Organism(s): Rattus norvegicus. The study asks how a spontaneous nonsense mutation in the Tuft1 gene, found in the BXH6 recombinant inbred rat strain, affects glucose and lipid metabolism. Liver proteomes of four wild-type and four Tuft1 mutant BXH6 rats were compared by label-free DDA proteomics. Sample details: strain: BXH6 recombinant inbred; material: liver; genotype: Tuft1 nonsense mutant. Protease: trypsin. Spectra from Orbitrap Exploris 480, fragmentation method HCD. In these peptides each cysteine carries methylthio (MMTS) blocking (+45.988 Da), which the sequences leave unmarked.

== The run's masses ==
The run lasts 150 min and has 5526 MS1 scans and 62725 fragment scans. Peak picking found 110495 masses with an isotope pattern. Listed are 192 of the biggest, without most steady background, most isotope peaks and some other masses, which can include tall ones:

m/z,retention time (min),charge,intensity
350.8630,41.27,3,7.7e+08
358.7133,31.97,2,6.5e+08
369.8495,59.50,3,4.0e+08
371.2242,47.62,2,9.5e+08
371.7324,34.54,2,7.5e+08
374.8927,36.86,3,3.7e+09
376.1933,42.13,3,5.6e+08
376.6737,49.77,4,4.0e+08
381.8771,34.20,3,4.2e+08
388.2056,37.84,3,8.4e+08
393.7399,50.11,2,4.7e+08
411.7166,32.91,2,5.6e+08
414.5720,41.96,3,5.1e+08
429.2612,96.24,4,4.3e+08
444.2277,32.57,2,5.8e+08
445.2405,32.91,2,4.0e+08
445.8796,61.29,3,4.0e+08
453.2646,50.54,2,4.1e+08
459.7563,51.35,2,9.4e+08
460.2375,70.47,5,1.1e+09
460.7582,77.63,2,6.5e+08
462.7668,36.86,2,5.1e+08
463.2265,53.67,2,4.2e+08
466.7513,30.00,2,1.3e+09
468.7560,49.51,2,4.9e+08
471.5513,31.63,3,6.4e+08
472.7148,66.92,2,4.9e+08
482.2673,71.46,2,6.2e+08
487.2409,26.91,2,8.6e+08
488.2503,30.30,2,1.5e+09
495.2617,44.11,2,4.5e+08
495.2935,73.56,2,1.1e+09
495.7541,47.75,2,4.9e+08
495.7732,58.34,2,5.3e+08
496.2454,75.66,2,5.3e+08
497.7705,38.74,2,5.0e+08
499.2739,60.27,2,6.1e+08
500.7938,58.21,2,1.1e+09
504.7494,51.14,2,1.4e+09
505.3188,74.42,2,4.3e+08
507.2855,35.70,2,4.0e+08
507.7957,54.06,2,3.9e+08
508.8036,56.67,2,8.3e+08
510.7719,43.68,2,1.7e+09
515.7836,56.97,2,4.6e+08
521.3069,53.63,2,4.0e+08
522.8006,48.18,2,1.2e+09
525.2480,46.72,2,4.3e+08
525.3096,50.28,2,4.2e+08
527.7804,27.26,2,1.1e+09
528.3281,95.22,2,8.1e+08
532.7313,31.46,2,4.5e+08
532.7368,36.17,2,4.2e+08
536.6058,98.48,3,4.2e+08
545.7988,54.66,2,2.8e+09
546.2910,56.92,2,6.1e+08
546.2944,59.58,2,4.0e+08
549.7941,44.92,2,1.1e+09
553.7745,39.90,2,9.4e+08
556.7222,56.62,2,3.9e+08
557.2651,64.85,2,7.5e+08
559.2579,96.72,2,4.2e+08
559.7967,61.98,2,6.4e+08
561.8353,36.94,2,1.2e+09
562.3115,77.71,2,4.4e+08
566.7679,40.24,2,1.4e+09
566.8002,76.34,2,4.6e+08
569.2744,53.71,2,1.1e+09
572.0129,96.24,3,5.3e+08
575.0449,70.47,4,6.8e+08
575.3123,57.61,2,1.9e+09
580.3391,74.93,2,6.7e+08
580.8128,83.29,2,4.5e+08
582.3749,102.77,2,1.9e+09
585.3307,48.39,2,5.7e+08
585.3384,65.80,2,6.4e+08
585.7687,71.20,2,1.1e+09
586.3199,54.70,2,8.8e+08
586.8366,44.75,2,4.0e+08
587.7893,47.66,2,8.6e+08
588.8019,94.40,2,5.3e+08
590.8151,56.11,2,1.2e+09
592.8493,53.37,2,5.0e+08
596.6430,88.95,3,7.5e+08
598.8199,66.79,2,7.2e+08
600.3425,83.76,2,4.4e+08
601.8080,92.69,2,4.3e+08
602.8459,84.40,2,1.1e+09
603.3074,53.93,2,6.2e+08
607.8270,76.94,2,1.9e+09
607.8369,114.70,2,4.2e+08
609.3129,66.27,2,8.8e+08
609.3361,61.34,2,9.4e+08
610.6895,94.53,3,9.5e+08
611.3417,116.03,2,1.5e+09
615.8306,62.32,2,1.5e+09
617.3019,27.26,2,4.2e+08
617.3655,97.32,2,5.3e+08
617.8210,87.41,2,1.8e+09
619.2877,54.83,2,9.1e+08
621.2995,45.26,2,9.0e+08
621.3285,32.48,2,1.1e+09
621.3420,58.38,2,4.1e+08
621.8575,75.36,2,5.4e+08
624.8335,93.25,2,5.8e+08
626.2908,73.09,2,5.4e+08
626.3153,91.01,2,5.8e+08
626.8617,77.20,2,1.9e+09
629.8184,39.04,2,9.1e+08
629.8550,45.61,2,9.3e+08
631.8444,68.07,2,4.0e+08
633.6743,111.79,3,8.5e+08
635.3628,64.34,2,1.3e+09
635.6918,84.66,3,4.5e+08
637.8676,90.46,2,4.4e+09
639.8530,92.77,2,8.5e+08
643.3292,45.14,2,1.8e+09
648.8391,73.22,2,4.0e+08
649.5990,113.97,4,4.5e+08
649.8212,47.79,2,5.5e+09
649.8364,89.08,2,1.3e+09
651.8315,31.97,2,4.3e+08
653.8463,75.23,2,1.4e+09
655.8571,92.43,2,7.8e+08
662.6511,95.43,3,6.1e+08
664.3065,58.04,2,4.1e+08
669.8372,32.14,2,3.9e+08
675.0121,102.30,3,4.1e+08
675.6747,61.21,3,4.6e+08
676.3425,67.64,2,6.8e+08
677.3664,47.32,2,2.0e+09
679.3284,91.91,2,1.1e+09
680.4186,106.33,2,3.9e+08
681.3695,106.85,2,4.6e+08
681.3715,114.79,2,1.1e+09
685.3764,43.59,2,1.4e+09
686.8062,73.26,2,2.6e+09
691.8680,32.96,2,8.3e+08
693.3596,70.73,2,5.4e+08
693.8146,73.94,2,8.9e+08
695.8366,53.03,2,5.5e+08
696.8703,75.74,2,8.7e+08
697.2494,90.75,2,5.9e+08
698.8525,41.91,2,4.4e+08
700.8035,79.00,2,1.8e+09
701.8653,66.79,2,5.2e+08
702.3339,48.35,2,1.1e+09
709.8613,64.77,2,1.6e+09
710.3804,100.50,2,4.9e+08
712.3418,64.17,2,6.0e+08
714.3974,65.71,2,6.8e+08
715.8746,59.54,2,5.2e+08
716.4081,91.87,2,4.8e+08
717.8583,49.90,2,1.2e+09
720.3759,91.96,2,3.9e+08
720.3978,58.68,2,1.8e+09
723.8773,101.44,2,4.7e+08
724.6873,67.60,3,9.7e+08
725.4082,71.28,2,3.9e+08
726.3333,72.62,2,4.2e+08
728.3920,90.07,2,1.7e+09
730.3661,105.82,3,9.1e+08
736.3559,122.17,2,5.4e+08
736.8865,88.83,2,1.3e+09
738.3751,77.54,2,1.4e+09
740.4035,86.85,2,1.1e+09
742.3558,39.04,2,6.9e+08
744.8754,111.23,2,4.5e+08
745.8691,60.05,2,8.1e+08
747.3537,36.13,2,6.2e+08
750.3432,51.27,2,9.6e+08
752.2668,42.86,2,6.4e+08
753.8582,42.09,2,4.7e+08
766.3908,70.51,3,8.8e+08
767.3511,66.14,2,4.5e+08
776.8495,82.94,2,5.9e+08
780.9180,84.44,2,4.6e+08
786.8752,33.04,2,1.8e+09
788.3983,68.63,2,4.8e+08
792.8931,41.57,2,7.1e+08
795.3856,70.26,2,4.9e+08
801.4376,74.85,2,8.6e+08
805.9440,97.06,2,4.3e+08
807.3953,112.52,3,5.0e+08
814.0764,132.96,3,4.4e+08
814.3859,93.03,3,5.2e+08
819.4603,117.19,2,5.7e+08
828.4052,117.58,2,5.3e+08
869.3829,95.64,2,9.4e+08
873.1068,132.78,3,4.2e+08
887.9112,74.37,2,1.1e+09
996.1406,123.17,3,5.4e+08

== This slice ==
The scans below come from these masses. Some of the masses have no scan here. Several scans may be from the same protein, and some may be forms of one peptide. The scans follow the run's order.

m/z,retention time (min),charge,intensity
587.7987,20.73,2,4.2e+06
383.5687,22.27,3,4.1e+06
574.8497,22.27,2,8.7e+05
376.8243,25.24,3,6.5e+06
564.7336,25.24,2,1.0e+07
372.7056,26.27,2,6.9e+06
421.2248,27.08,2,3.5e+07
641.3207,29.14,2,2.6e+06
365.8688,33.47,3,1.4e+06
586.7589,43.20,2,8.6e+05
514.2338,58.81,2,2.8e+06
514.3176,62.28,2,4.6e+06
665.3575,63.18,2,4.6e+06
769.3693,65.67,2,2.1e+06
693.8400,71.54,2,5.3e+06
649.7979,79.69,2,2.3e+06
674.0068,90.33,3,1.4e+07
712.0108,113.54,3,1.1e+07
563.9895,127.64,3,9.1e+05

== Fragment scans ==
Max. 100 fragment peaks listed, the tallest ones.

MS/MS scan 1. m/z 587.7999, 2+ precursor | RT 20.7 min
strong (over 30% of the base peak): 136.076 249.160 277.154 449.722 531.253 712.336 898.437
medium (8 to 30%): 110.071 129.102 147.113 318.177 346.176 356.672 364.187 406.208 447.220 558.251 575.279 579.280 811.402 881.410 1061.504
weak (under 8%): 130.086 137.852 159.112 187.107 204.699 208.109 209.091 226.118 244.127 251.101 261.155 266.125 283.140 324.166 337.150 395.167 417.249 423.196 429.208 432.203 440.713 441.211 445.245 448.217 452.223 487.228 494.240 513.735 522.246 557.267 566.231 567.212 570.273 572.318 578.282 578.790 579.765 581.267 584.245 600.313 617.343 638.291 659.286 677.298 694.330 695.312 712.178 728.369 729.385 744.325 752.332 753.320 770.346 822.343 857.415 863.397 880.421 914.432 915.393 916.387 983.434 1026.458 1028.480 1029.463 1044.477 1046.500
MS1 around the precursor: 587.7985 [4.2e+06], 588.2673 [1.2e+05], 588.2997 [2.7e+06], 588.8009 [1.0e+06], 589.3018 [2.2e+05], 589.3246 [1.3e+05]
Putative peptide: LYSVHQEGNK
Estimated probability: 99%
Source protein: T-complex protein 1 subunit theta (Cct8, D4ACB8)
Annotation:
- 147.113: y_1
- 261.155: y_2
- 318.177: y_3
- 447.220: y_4
- 575.279: y_5
- 712.336: y_6
- 356.672: y_6++
- 811.402: y_7
- 406.208: y_7++
- 898.437: y_8
- 449.722: y_8++
- 1061.504: y_9
- 531.253: y_9++
- 277.154: b_2
- 364.187: b_3
- 600.313: b_5
- 728.369: b_6
- 857.415: b_7
- 429.208: b_7++
- 914.432: b_8
- 1028.480: b_9
- 129.102: y_1-H2O
- 130.086: y_1-NH3
- 244.127: y_2-NH3
- 557.267: y_5-H2O
- 558.251: y_5-NH3
- 694.330: y_6-H2O
- 695.312: y_6-NH3
- 880.421: y_8-H2O
- 881.410: y_8-NH3
- 440.713: y_8-H2O++
- 441.211: y_8-NH3++
- 1044.477: y_9-NH3
- 522.246: y_9-H2O++
- 346.176: b_3-H2O
- 445.245: b_4-H2O
- 249.160: a_2
- 572.318: a_5
- 578.790: parent-H2O++
- 579.280: parent-NH3++
- 159.112: internal SV-CO
- 187.107: internal SV
- 251.101: internal YS
- 266.125: internal HQ
- 324.166: internal SVH
- 395.167: internal HQE
- 452.223: internal SVHQ
- 487.228: internal YSVH
- 110.071: imm(H)
- 136.076: imm(Y)

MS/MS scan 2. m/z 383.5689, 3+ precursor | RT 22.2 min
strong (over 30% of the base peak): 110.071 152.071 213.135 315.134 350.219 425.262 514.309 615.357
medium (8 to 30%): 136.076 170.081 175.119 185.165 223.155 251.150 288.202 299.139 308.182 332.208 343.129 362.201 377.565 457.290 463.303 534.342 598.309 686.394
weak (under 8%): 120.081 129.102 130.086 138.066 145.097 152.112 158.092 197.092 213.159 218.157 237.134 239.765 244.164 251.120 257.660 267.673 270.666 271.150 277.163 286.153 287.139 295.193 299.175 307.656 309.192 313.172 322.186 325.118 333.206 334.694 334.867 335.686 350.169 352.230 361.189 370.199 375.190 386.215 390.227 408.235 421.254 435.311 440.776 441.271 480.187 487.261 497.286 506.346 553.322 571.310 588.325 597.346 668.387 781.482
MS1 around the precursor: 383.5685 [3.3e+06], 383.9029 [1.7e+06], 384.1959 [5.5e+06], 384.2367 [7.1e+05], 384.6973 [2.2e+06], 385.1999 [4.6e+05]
Putative peptide: HIVIATGGRPK
Estimated probability: 99%
Source protein: Thioredoxin reductase 2, mitochondrial (Txnrd2, Q9Z0J5)
Annotation:
- 244.164: y_2
- 457.290: y_4
- 514.309: y_5
- 257.660: y_5++
- 615.357: y_6
- 308.182: y_6++
- 686.394: y_7
- 251.150: b_2
- 350.219: b_3
- 463.303: b_4
- 534.342: b_5
- 267.673: b_5++
- 129.102: y_1-H2O
- 130.086: y_1-NH3
- 497.286: y_5-NH3
- 597.346: y_6-H2O
- 299.175: y_6-H2O++
- 668.387: y_7-H2O
- 334.694: y_7-H2O++
- 440.776: y_9-H2O++
- 332.208: b_3-H2O
- 309.192: b_6-H2O++
- 223.155: a_2
- 506.346: a_5
- 377.565: parent-H2O+++
- 185.165: internal IV-CO
- 213.159: internal IV
- 271.150: internal GGR
- 110.071: imm(H)

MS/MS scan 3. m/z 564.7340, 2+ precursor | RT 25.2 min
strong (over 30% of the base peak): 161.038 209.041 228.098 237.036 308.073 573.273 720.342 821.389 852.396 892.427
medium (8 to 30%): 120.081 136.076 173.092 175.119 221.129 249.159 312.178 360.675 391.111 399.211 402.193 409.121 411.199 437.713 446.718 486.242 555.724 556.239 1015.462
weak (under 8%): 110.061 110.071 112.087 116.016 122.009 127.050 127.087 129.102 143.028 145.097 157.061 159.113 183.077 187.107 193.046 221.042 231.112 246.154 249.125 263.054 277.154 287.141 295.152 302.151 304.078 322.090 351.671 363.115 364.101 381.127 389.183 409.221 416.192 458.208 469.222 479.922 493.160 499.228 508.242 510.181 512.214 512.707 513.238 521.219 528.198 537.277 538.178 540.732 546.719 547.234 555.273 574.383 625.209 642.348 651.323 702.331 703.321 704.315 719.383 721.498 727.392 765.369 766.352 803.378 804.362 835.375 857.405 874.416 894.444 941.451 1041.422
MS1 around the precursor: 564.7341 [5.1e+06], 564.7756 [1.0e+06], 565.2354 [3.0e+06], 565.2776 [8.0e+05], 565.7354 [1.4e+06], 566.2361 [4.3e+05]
Putative peptide: SCATFSSSHR
Estimated probability: 99%
Source protein: Protein transport protein Sec31A (Sec31a, Q9Z2Q1)
Annotation:
- 175.119: y_1
- 312.178: y_2
- 399.211: y_3
- 486.242: y_4
- 573.273: y_5
- 287.141: y_5++
- 720.342: y_6
- 360.675: y_6++
- 821.389: y_7
- 411.199: y_7++
- 892.427: y_8
- 446.718: y_8++
- 1041.422: y_9
- 521.219: y_9++
- 237.036: b_2
- 308.073: b_3
- 409.121: b_4
- 295.152: y_2-NH3
- 702.331: y_6-H2O
- 703.321: y_6-NH3
- 351.671: y_6-H2O++
- 803.378: y_7-H2O
- 804.362: y_7-NH3
- 402.193: y_7-H2O++
- 874.416: y_8-H2O
- 437.713: y_8-H2O++
- 512.214: y_9-H2O++
- 512.707: y_9-NH3++
- 391.111: b_4-H2O
- 538.178: b_5-H2O
- 625.209: b_6-H2O
- 209.041: a_2
- 381.127: a_4
- 555.724: parent-H2O++
- 145.097: internal AT-CO
- 173.092: internal AT
- 193.046: internal CA-CO
- 221.042: internal CA
- 221.129: internal TF-CO
- 231.112: internal TF-H2O
- 249.125: internal TF
- 304.078: internal CAT-H2O
- 322.090: internal CAT
- 110.071: imm(H)
- 112.087: imm(R-NH3)
- 120.081: imm(F)

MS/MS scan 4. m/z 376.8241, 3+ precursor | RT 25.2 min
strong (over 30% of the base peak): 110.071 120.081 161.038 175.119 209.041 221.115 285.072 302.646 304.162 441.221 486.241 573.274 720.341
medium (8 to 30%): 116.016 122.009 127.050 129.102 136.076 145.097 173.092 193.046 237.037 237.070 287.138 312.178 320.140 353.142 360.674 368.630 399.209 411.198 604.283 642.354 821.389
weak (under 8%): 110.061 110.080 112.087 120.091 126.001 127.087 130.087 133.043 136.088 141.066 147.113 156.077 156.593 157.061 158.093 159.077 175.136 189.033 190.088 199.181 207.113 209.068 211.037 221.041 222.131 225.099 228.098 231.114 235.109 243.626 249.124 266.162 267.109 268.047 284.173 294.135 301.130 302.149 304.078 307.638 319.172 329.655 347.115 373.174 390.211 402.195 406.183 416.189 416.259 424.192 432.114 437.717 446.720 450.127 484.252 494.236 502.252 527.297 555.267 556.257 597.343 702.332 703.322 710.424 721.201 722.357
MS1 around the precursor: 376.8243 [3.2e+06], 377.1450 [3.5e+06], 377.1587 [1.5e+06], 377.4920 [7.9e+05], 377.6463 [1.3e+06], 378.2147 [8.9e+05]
The same neutral mass as scan 3, in a different charge state and at about the same time. Shared peaks include that scan's y_4, y_5, y_5++, y_6, y_6++, y_7, y_7++ and y_8++.
Putative peptide: SCATFSSSHR
Estimated probability: 99%
Source protein: Protein transport protein Sec31A (Sec31a, Q9Z2Q1)
Annotation:
- 175.119: y_1
- 312.178: y_2
- 156.593: y_2++
- 399.209: y_3
- 486.241: y_4
- 243.626: y_4++
- 573.274: y_5
- 287.138: y_5++
- 720.341: y_6
- 360.674: y_6++
- 821.389: y_7
- 411.198: y_7++
- 446.720: y_8++
- 237.037: b_2
- 158.093: y_1-NH3
- 235.109: y_4-NH3++
- 555.267: y_5-H2O
- 702.332: y_6-H2O
- 703.322: y_6-NH3
- 402.195: y_7-H2O++
- 209.041: a_2
- 145.097: internal AT-CO
- 173.092: internal AT
- 193.046: internal CA-CO
- 221.041: internal CA
- 225.099: internal SH
- 231.114: internal TF-H2O
- 249.124: internal TF
- 110.071: imm(H)
- 112.087: imm(R-NH3)
- 120.081: imm(F)

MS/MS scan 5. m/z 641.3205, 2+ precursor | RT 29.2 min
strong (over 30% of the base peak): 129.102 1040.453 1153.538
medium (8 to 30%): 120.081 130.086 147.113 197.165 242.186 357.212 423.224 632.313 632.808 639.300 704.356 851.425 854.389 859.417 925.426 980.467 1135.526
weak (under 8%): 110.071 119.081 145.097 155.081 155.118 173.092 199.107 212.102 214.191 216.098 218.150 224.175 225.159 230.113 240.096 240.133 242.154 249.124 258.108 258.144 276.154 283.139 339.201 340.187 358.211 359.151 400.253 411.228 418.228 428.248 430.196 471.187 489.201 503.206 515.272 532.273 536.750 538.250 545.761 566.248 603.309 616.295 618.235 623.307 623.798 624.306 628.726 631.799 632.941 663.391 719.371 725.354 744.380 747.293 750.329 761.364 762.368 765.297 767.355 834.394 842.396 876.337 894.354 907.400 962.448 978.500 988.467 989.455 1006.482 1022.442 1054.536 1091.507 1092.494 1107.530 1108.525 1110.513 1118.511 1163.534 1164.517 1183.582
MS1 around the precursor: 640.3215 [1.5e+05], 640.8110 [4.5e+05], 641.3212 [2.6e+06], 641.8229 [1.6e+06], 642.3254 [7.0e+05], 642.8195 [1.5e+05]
Putative peptide: KIDASQTDFEK
Estimated probability: 99%
Source protein: Protein transport protein Sec31A (Sec31a, Q9Z2Q1)
Annotation:
- 147.113: y_1
- 276.154: y_2
- 423.224: y_3
- 538.250: y_4
- 639.300: y_5
- 767.355: y_6
- 854.389: y_7
- 925.426: y_8
- 1040.453: y_9
- 1153.538: y_10
- 242.186: b_2
- 357.212: b_3
- 428.248: b_4
- 258.144: b_5++
- 744.380: b_7
- 859.417: b_8
- 1006.482: b_9
- 1135.526: b_10
- 129.102: y_1-H2O
- 130.086: y_1-NH3
- 750.329: y_6-NH3
- 1022.442: y_9-H2O
- 224.175: b_2-H2O
- 225.159: b_2-NH3
- 339.201: b_3-H2O
- 340.187: b_3-NH3
- 411.228: b_4-NH3
- 842.396: b_8-NH3
- 988.467: b_9-H2O
- 989.455: b_9-NH3
- 214.191: a_2
- 400.253: a_4
- 1107.530: a_10
- 632.313: parent-H2O++
- 632.808: parent-NH3++
- 212.102: internal QT-H2O
- 216.098: internal SQ
- 230.113: internal QT
- 120.081: imm(F)
Likely also present: ATQEFTANAEAK/2 at m/z 640.81, with b_2 173.092, y_2 218.150, y_4 418.228, b_4 430.196, y_5 532.273, y_6 603.309, y_7 704.356, y_8 851.425, y_9 980.467, y_10 1108.525

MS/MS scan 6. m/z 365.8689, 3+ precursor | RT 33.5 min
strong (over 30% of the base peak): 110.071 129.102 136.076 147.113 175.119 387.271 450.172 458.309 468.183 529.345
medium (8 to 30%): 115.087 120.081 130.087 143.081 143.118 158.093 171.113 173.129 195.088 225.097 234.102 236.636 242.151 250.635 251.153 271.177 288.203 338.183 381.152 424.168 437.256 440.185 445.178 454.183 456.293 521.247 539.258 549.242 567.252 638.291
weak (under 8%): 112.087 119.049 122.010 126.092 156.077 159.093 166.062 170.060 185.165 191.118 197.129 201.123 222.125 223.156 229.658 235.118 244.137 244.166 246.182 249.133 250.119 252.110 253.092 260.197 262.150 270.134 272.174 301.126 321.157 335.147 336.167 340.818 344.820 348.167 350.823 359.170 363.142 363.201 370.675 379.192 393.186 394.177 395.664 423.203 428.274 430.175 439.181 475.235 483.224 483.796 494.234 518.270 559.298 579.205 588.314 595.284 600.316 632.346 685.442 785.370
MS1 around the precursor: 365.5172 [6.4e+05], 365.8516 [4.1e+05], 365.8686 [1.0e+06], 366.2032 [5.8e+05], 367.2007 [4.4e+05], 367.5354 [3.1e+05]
Putative peptide: HGGESVAAVLR
Estimated probability: 99%
Source protein: 2-hydroxyacyl-CoA lyase 2 (Ilvbl, A6K931)
Annotation:
- 175.119: y_1
- 288.203: y_2
- 387.271: y_3
- 458.309: y_4
- 229.658: y_4++
- 529.345: y_5
- 195.088: b_2
- 252.110: b_3
- 381.152: b_4
- 468.183: b_5
- 567.252: b_6
- 638.291: b_7
- 158.093: y_1-NH3
- 271.177: y_2-NH3
- 363.142: b_4-H2O
- 450.172: b_5-H2O
- 549.242: b_6-H2O
- 539.258: a_6
- 115.087: internal AA-CO
- 143.081: internal AA
- 143.118: internal VA-CO
- 171.113: internal VA
- 242.151: internal VAA
- 110.071: imm(H)
- 112.087: imm(R-NH3)

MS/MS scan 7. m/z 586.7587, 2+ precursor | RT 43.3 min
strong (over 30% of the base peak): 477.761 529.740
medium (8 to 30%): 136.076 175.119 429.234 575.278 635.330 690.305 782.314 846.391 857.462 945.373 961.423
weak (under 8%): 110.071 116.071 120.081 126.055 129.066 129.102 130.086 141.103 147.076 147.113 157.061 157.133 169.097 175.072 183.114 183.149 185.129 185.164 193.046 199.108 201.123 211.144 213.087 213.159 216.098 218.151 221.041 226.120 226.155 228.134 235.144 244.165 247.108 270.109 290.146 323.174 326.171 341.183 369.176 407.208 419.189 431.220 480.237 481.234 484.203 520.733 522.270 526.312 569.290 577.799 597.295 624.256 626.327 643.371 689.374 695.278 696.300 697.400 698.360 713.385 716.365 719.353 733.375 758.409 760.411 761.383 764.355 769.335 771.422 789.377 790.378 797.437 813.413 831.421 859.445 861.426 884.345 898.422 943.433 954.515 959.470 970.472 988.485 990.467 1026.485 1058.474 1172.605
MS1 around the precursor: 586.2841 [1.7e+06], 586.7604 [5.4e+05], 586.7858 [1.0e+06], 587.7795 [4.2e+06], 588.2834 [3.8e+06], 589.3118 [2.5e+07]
Putative peptide: AGVYSACQEAK
Estimated probability: 90%
Source protein: E3 ubiquitin-protein ligase (Ubr1, D5MTG9)
Annotation:
- 147.113: y_1
- 218.151: y_2
- 624.256: y_5
- 695.278: y_6
- 782.314: y_7
- 945.373: y_8
- 129.066: b_2
- 228.134: b_3
- 129.102: y_1-H2O
- 130.086: y_1-NH3
- 201.123: y_2-NH3
- 136.076: imm(Y)

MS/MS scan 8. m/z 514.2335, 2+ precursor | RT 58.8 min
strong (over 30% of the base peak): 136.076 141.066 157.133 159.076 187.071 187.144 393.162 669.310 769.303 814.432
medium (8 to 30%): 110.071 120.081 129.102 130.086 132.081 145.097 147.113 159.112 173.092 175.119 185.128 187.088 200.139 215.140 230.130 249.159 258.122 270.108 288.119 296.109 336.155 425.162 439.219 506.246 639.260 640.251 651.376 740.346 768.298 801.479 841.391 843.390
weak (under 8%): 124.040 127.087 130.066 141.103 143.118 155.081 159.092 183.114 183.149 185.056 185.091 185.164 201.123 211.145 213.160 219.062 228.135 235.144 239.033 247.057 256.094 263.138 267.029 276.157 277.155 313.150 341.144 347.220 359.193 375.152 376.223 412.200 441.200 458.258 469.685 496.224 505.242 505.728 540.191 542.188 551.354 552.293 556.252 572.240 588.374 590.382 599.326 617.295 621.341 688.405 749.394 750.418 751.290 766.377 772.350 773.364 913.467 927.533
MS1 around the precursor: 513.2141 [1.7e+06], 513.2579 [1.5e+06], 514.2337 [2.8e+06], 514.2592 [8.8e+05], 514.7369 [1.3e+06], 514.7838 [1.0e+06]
Putative peptide: GETAYLPCK
Estimated probability: 99%
Source protein: Coxsackievirus and adenovirus receptor homolog (Cxadr, Q9R066)
Annotation:
- 147.113: y_1
- 296.109: y_2
- 393.162: y_3
- 506.246: y_4
- 669.310: y_5
- 740.346: y_6
- 841.391: y_7
- 187.071: b_2
- 288.119: b_3
- 129.102: y_1-H2O
- 130.086: y_1-NH3
- 375.152: y_3-H2O
- 412.200: y_7-H2O++
- 270.108: b_3-H2O
- 341.144: b_4-H2O
- 617.295: b_6-H2O
- 159.076: a_2
- 336.155: internal TAY
- 136.076: imm(Y)

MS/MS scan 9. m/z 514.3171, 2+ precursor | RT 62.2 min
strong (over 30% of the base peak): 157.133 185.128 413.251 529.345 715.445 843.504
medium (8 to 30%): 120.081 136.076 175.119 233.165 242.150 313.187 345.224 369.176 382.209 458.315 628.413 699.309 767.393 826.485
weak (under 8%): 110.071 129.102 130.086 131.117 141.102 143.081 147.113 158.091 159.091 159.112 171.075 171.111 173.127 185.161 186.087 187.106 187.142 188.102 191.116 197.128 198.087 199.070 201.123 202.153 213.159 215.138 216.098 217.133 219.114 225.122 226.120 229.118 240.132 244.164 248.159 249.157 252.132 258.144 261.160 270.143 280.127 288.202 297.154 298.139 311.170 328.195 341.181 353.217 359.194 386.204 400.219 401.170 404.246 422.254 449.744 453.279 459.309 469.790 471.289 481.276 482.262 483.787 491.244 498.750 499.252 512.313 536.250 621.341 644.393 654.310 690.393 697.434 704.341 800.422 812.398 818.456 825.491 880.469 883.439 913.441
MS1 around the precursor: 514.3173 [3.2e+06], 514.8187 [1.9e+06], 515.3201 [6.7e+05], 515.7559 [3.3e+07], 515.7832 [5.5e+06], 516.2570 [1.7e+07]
Putative peptide: ALQSVALGLR
Estimated probability: 99%
Source protein: IQ motif containing GTPase activating protein 1 (Iqgap1, A0A8I6AJK7)
Annotation:
- 175.119: y_1
- 288.202: y_2
- 345.224: y_3
- 529.345: y_5
- 628.413: y_6
- 715.445: y_7
- 843.504: y_8
- 422.254: y_8++
- 185.128: b_2
- 313.187: b_3
- 400.219: b_4
- 158.091: y_1-NH3
- 328.195: y_3-NH3
- 512.313: y_5-NH3
- 697.434: y_7-H2O
- 825.491: y_8-H2O
- 826.485: y_8-NH3
- 413.251: y_8-H2O++
- 469.790: y_9-H2O++
- 382.209: b_4-H2O
- 481.276: b_5-H2O
- 482.262: b_5-NH3
- 157.133: a_2
- 159.112: internal SV-CO
- 171.111: internal VA
- 187.106: internal SV
- 188.102: internal QS-CO
- 198.087: internal QS-H2O
- 216.098: internal QS
- 240.132: internal SVA-H2O
- 242.150: internal LQ
- 258.144: internal SVA
- 386.204: internal QSVA

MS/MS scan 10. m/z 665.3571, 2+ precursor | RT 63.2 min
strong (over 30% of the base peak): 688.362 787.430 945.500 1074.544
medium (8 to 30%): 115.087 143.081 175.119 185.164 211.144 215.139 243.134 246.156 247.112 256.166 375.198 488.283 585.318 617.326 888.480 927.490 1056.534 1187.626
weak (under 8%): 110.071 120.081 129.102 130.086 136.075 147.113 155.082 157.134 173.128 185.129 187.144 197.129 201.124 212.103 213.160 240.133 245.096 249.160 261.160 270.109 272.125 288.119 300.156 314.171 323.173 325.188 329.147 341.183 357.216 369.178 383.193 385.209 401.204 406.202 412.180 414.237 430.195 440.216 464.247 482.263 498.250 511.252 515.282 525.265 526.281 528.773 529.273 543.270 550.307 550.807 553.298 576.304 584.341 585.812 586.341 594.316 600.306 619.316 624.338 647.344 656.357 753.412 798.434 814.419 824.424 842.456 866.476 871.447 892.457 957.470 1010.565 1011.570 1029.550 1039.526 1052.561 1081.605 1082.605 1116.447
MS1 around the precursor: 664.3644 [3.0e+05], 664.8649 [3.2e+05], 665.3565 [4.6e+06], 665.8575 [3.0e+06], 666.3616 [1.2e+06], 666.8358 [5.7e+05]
Putative peptide: AALEGTVAEIEAR
Estimated probability: 99%
Source protein: Keratin, type I cytoskeletal 19 (Krt19, Q63279) (or a close relative)
Annotation:
- 175.119: y_1
- 246.156: y_2
- 375.198: y_3
- 488.283: y_4
- 617.326: y_5
- 688.362: y_6
- 787.430: y_7
- 888.480: y_8
- 945.500: y_9
- 1074.544: y_10
- 1187.626: y_11
- 594.316: y_11++
- 143.081: b_2
- 256.166: b_3
- 385.209: b_4
- 871.447: y_8-NH3
- 927.490: y_9-H2O
- 464.247: y_9-H2O++
- 1056.534: y_10-H2O
- 528.773: y_10-H2O++
- 525.265: b_6-H2O
- 624.338: b_7-H2O
- 115.087: a_2
- 357.216: a_4
- 157.134: internal AL-CO
- 173.128: internal TV-CO
- 185.129: internal AL
- 201.124: internal TV
- 215.139: internal LE-CO
- 243.134: internal LE
- 270.109: internal EGT-H2O
- 288.119: internal EGT
- 300.156: internal LEG
- 314.171: internal ALE
- 401.204: internal LEGT
- 529.273: y_10-H2O++ isotope

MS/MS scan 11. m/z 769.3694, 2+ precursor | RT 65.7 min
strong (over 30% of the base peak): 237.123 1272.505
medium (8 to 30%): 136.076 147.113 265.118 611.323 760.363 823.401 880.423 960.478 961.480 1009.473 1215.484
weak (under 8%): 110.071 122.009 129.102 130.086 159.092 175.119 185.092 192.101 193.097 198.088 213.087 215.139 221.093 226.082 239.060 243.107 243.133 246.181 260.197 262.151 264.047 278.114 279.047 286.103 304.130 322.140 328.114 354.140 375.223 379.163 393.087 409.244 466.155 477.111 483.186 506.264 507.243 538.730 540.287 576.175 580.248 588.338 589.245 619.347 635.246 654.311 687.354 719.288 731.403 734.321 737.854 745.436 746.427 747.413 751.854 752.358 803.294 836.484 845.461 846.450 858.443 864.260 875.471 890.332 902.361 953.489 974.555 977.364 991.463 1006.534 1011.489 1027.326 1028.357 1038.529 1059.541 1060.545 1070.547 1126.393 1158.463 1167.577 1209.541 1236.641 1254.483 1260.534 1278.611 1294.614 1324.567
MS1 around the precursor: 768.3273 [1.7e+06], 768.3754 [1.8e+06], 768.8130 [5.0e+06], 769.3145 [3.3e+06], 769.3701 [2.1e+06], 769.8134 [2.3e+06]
Putative peptide: QNQEYQQLMDIK
Estimated probability: 99%
Source protein: Keratin, type I cytoskeletal 19 (Krt19, Q63279) (or a close relative)
Annotation:
- 147.113: y_1
- 260.197: y_2
- 375.223: y_3
- 506.264: y_4
- 619.347: y_5
- 747.413: y_6
- 875.471: y_7
- 1038.529: y_8
- 1167.577: y_9
- 243.107: b_2
- 129.102: y_1-H2O
- 130.086: y_1-NH3
- 858.443: y_7-NH3
- 1278.611: y_10-NH3
- 226.082: b_2-NH3
- 354.140: b_3-NH3
- 483.186: b_4-NH3
- 902.361: b_7-NH3
- 1260.534: b_10-H2O
- 760.363: parent-H2O++
- 136.076: imm(Y)
Likely also present: TYGGCEGPDAMYVK/2 at m/z 768.81, with y_2 246.181, b_2 265.118, b_3 322.140, b_4 379.163, y_3 409.244, y_4 540.287, y_5 611.323, y_7 823.401, y_8 880.423, y_10 1158.463, y_11 1215.484, y_12 1272.505

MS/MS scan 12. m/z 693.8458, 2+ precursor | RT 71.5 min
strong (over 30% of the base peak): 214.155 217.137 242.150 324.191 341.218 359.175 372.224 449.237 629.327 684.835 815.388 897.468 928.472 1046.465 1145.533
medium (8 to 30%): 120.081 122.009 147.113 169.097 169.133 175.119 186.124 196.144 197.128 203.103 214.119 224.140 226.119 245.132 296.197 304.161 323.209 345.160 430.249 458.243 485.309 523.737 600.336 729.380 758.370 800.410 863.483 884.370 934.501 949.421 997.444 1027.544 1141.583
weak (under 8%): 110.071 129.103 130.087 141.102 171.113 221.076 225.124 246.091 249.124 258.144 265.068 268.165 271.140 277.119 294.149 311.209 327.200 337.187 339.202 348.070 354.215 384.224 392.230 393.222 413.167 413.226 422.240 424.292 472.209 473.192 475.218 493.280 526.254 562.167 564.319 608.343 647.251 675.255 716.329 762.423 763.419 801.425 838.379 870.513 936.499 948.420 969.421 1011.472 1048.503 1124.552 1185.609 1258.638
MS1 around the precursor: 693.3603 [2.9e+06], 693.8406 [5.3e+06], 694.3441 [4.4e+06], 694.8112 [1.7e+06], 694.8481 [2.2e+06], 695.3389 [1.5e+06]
Putative peptide: QLVCPAEDLPQK
Estimated probability: 99%
Source protein: Sodium- and chloride-dependent GABA transporter 2 (Slc6a13, P31646)
Annotation:
- 147.113: y_1
- 372.224: y_3
- 485.309: y_4
- 600.336: y_5
- 729.380: y_6
- 800.410: y_7
- 897.468: y_8
- 449.237: y_8++
- 1046.465: y_9
- 523.737: y_9++
- 1145.533: y_10
- 242.150: b_2
- 341.218: b_3
- 129.103: y_1-H2O
- 130.087: y_1-NH3
- 258.144: y_2-NH3
- 354.215: y_3-H2O
- 224.140: b_2-H2O
- 225.124: b_2-NH3
- 323.209: b_3-H2O
- 324.191: b_3-NH3
- 472.209: b_4-H2O
- 473.192: b_4-NH3
- 884.370: b_8-H2O
- 997.444: b_9-H2O
- 214.155: a_2
- 684.835: parent-H2O++
- 141.102: internal PA-CO
- 169.097: internal PA
- 226.119: internal PQ
- 339.202: internal LPQ
- 413.167: internal PAED
- 526.254: internal PAEDL

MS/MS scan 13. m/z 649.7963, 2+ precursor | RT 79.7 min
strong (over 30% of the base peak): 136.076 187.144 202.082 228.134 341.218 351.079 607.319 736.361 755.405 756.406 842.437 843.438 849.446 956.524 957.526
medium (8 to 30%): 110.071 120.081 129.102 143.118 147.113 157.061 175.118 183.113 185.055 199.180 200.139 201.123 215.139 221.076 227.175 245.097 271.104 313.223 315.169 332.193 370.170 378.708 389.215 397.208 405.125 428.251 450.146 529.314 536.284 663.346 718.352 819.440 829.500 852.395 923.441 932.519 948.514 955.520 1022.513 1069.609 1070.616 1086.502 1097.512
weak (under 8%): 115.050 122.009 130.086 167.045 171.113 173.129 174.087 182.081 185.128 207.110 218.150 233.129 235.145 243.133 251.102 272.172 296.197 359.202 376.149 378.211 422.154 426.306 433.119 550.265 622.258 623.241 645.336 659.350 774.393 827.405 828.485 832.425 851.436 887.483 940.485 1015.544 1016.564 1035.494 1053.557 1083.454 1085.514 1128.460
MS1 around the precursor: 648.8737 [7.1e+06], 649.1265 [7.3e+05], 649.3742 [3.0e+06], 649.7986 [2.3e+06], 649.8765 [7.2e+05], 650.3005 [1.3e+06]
Putative peptide: SNCVLEAFGNAK
Estimated probability: 99%
Source protein: Unconventional myosin-Id (Myo1d, Q63357)
Annotation:
- 147.113: y_1
- 218.150: y_2
- 332.193: y_3
- 389.215: y_4
- 536.284: y_5
- 607.319: y_6
- 736.361: y_7
- 849.446: y_8
- 948.514: y_9
- 1097.512: y_10
- 202.082: b_2
- 351.079: b_3
- 450.146: b_4
- 129.102: y_1-H2O
- 130.086: y_1-NH3
- 200.139: y_2-H2O
- 201.123: y_2-NH3
- 315.169: y_3-NH3
- 718.352: y_7-H2O
- 832.425: y_8-NH3
- 185.055: b_2-NH3
- 433.119: b_4-NH3
- 174.087: a_2
- 422.154: a_4
- 120.081: imm(F)

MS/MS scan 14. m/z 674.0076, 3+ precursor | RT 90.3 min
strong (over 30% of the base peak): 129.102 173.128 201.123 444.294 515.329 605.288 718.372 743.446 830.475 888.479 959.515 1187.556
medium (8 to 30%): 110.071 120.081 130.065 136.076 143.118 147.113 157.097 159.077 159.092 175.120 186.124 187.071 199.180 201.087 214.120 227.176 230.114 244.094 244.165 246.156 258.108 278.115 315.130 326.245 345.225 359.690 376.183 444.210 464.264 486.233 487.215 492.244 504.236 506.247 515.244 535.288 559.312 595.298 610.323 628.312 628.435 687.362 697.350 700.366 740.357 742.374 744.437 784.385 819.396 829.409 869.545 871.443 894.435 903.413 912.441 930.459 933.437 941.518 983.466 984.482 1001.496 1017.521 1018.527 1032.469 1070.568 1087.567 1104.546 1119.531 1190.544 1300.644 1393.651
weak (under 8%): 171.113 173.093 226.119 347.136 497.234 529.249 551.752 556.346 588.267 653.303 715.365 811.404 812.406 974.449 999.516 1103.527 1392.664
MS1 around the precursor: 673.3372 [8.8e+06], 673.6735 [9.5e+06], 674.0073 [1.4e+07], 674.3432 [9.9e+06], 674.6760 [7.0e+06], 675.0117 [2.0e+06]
Putative peptide: TVQDALSSMQESDIAVVAR
Estimated probability: 99%
Source protein: Apolipoprotein C-III (Apoc3, A0ABK0LZU0)
Annotation:
- 175.120: y_1
- 246.156: y_2
- 345.225: y_3
- 444.294: y_4
- 515.329: y_5
- 743.446: y_7
- 830.475: y_8
- 959.515: y_9
- 1087.567: y_10
- 1392.664: y_13
- 201.123: b_2
- 444.210: b_4
- 515.244: b_5
- 715.365: b_7
- 933.437: b_9
- 1190.544: b_11
- 941.518: y_9-H2O
- 1070.568: y_10-NH3
- 535.288: y_10-H2O++
- 497.234: b_5-H2O
- 610.323: b_6-H2O
- 697.350: b_7-H2O
- 784.385: b_8-H2O
- 173.128: a_2
- 315.130: internal QDA
- 347.136: internal SMQ

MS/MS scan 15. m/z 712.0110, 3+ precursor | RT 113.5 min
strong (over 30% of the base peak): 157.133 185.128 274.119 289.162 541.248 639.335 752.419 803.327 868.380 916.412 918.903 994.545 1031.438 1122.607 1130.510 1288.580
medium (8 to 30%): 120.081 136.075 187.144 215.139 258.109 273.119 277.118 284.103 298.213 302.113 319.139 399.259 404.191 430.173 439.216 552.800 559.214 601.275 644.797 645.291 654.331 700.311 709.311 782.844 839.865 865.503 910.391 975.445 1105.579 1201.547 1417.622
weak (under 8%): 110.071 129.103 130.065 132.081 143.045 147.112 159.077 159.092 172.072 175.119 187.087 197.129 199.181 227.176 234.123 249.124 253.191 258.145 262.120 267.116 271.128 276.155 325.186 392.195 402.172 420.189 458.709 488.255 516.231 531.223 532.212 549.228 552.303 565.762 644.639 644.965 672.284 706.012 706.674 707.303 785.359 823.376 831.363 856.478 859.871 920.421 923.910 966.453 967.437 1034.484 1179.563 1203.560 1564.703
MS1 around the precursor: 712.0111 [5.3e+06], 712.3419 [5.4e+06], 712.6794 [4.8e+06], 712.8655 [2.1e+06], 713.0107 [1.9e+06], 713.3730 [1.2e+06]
Putative peptide: ALLTGNFESAVDLCLHDNR
Estimated probability: 99%
Source protein: Protein transport protein Sec31A (Sec31a, Q9Z2Q1)
Annotation:
- 175.119: y_1
- 289.162: y_2
- 404.191: y_3
- 541.248: y_4
- 271.128: y_4++
- 654.331: y_5
- 803.327: y_6
- 402.172: y_6++
- 916.412: y_7
- 458.709: y_7++
- 1031.438: y_8
- 1130.510: y_9
- 565.762: y_9++
- 1201.547: y_10
- 601.275: y_10++
- 1288.580: y_11
- 644.797: y_11++
- 1417.622: y_12
- 709.311: y_12++
- 1564.703: y_13
- 782.844: y_13++
- 839.865: y_14++
- 868.380: y_15++
- 918.903: y_16++
- 975.445: y_17++
- 185.128: b_2
- 298.213: b_3
- 399.259: b_4
- 262.120: y_4-H2O++
- 700.311: y_12-H2O++
- 831.363: y_14-NH3++
- 859.871: y_15-NH3++
- 910.391: y_16-NH3++
- 966.453: y_17-H2O++
- 157.133: a_2
- 706.012: parent-H2O+++
- 159.077: internal TG
- 172.072: internal GN
- 187.144: internal LT-CO
- 197.129: internal LT-H2O
- 199.181: internal LL-CO
- 215.139: internal LT
- 227.176: internal LL
- 249.124: internal FE-CO
- 258.145: internal SAV
- 273.119: internal TGN
- 277.118: internal FE
- 319.139: internal GNF
- 420.189: internal TGNF
- 110.071: imm(H)
- 120.081: imm(F)

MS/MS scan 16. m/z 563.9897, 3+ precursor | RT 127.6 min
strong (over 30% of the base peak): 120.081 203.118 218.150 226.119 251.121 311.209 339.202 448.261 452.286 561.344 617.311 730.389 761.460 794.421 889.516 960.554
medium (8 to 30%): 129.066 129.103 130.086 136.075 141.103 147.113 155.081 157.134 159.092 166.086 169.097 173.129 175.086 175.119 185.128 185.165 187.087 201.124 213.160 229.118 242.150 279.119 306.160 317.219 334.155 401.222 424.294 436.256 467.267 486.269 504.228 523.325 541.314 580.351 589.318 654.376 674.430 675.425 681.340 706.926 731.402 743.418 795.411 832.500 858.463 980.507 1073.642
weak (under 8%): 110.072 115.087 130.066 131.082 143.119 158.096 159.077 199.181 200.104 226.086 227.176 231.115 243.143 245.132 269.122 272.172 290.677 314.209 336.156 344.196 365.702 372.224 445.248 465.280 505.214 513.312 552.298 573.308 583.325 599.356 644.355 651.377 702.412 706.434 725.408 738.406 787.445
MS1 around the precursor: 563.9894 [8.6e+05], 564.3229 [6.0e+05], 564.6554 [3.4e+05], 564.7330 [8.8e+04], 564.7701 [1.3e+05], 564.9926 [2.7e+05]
Putative peptide: FMPAGLIAGASLLMVAK
Estimated probability: 99%
Source protein: Transmembrane protein 14C (Tmem14c, F7FLK4)
Annotation:
- 147.113: y_1
- 218.150: y_2
- 317.219: y_3
- 448.261: y_4
- 561.344: y_5
- 674.430: y_6
- 761.460: y_7
- 832.500: y_8
- 889.516: y_9
- 960.554: y_10
- 1073.642: y_11
- 706.434: y_15++
- 279.119: b_2
- 504.228: b_5
- 617.311: b_6
- 730.389: b_7
- 858.463: b_9
- 129.103: y_1-H2O
- 130.086: y_1-NH3
- 201.124: y_2-NH3
- 372.224: y_7-H2O++
- 436.256: y_9-H2O++
- 251.121: a_2
- 589.318: a_6
- 129.066: internal AG
- 131.082: internal AS-CO
- 141.103: internal PA-CO
- 157.134: internal IA-CO
- 159.077: internal AS
- 169.097: internal PA
- 185.128: internal IA
- 199.181: internal LI-CO
- 200.104: internal AGA
- 226.119: internal PAG
- 227.176: internal LI
- 231.115: internal MV
- 242.150: internal AGL
- 245.132: internal LM
- 314.209: internal SLL
- 339.202: internal PAGL
- 445.248: internal SLLM
- 452.286: internal PAGLI
- 523.325: internal PAGLIA
- 120.081: imm(F)

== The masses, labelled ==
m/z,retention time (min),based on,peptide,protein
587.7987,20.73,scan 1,LYSVHQEGNK,Cct8
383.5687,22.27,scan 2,HIVIATGGRPK,Txnrd2
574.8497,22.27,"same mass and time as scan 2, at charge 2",HIVIATGGRPK,Txnrd2
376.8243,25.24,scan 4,SCATFSSSHR,Sec31a
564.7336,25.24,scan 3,SCATFSSSHR,Sec31a
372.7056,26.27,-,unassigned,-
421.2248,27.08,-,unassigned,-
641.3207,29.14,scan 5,KIDASQTDFEK,Sec31a
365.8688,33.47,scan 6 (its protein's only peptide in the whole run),HGGESVAAVLR,Ilvbl (rests on one peptide)
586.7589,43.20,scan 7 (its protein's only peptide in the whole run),AGVYSACQEAK,Ubr1 (rests on one peptide)
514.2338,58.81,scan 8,GETAYLPCK,Cxadr
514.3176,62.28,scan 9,ALQSVALGLR,Iqgap1
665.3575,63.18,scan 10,AALEGTVAEIEAR,Krt19 (or a close relative)
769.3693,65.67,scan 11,QNQEYQQLMDIK,Krt19 (or a close relative)
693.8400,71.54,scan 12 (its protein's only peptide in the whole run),QLVCPAEDLPQK,Slc6a13 (rests on one peptide)
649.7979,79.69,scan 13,SNCVLEAFGNAK,Myo1d
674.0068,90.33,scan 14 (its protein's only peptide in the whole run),TVQDALSSMQESDIAVVAR,Apoc3 (rests on one peptide)
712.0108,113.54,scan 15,ALLTGNFESAVDLCLHDNR,Sec31a
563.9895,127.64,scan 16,FMPAGLIAGASLLMVAK,Tmem14c

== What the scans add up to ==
- Scans 3, 4, 5 and 15: 3 peptides of Protein transport protein Sec31A (Sec31a, Q9Z2Q1). These scans cover residues 59-68, 460-470 and 576-594 of its 1249 residues.
- Scans 10 and 11: 2 peptides of Keratin, type I cytoskeletal 19 (Krt19, Q63279). These scans cover residues 321-333 and 362-373 of its 403 residues.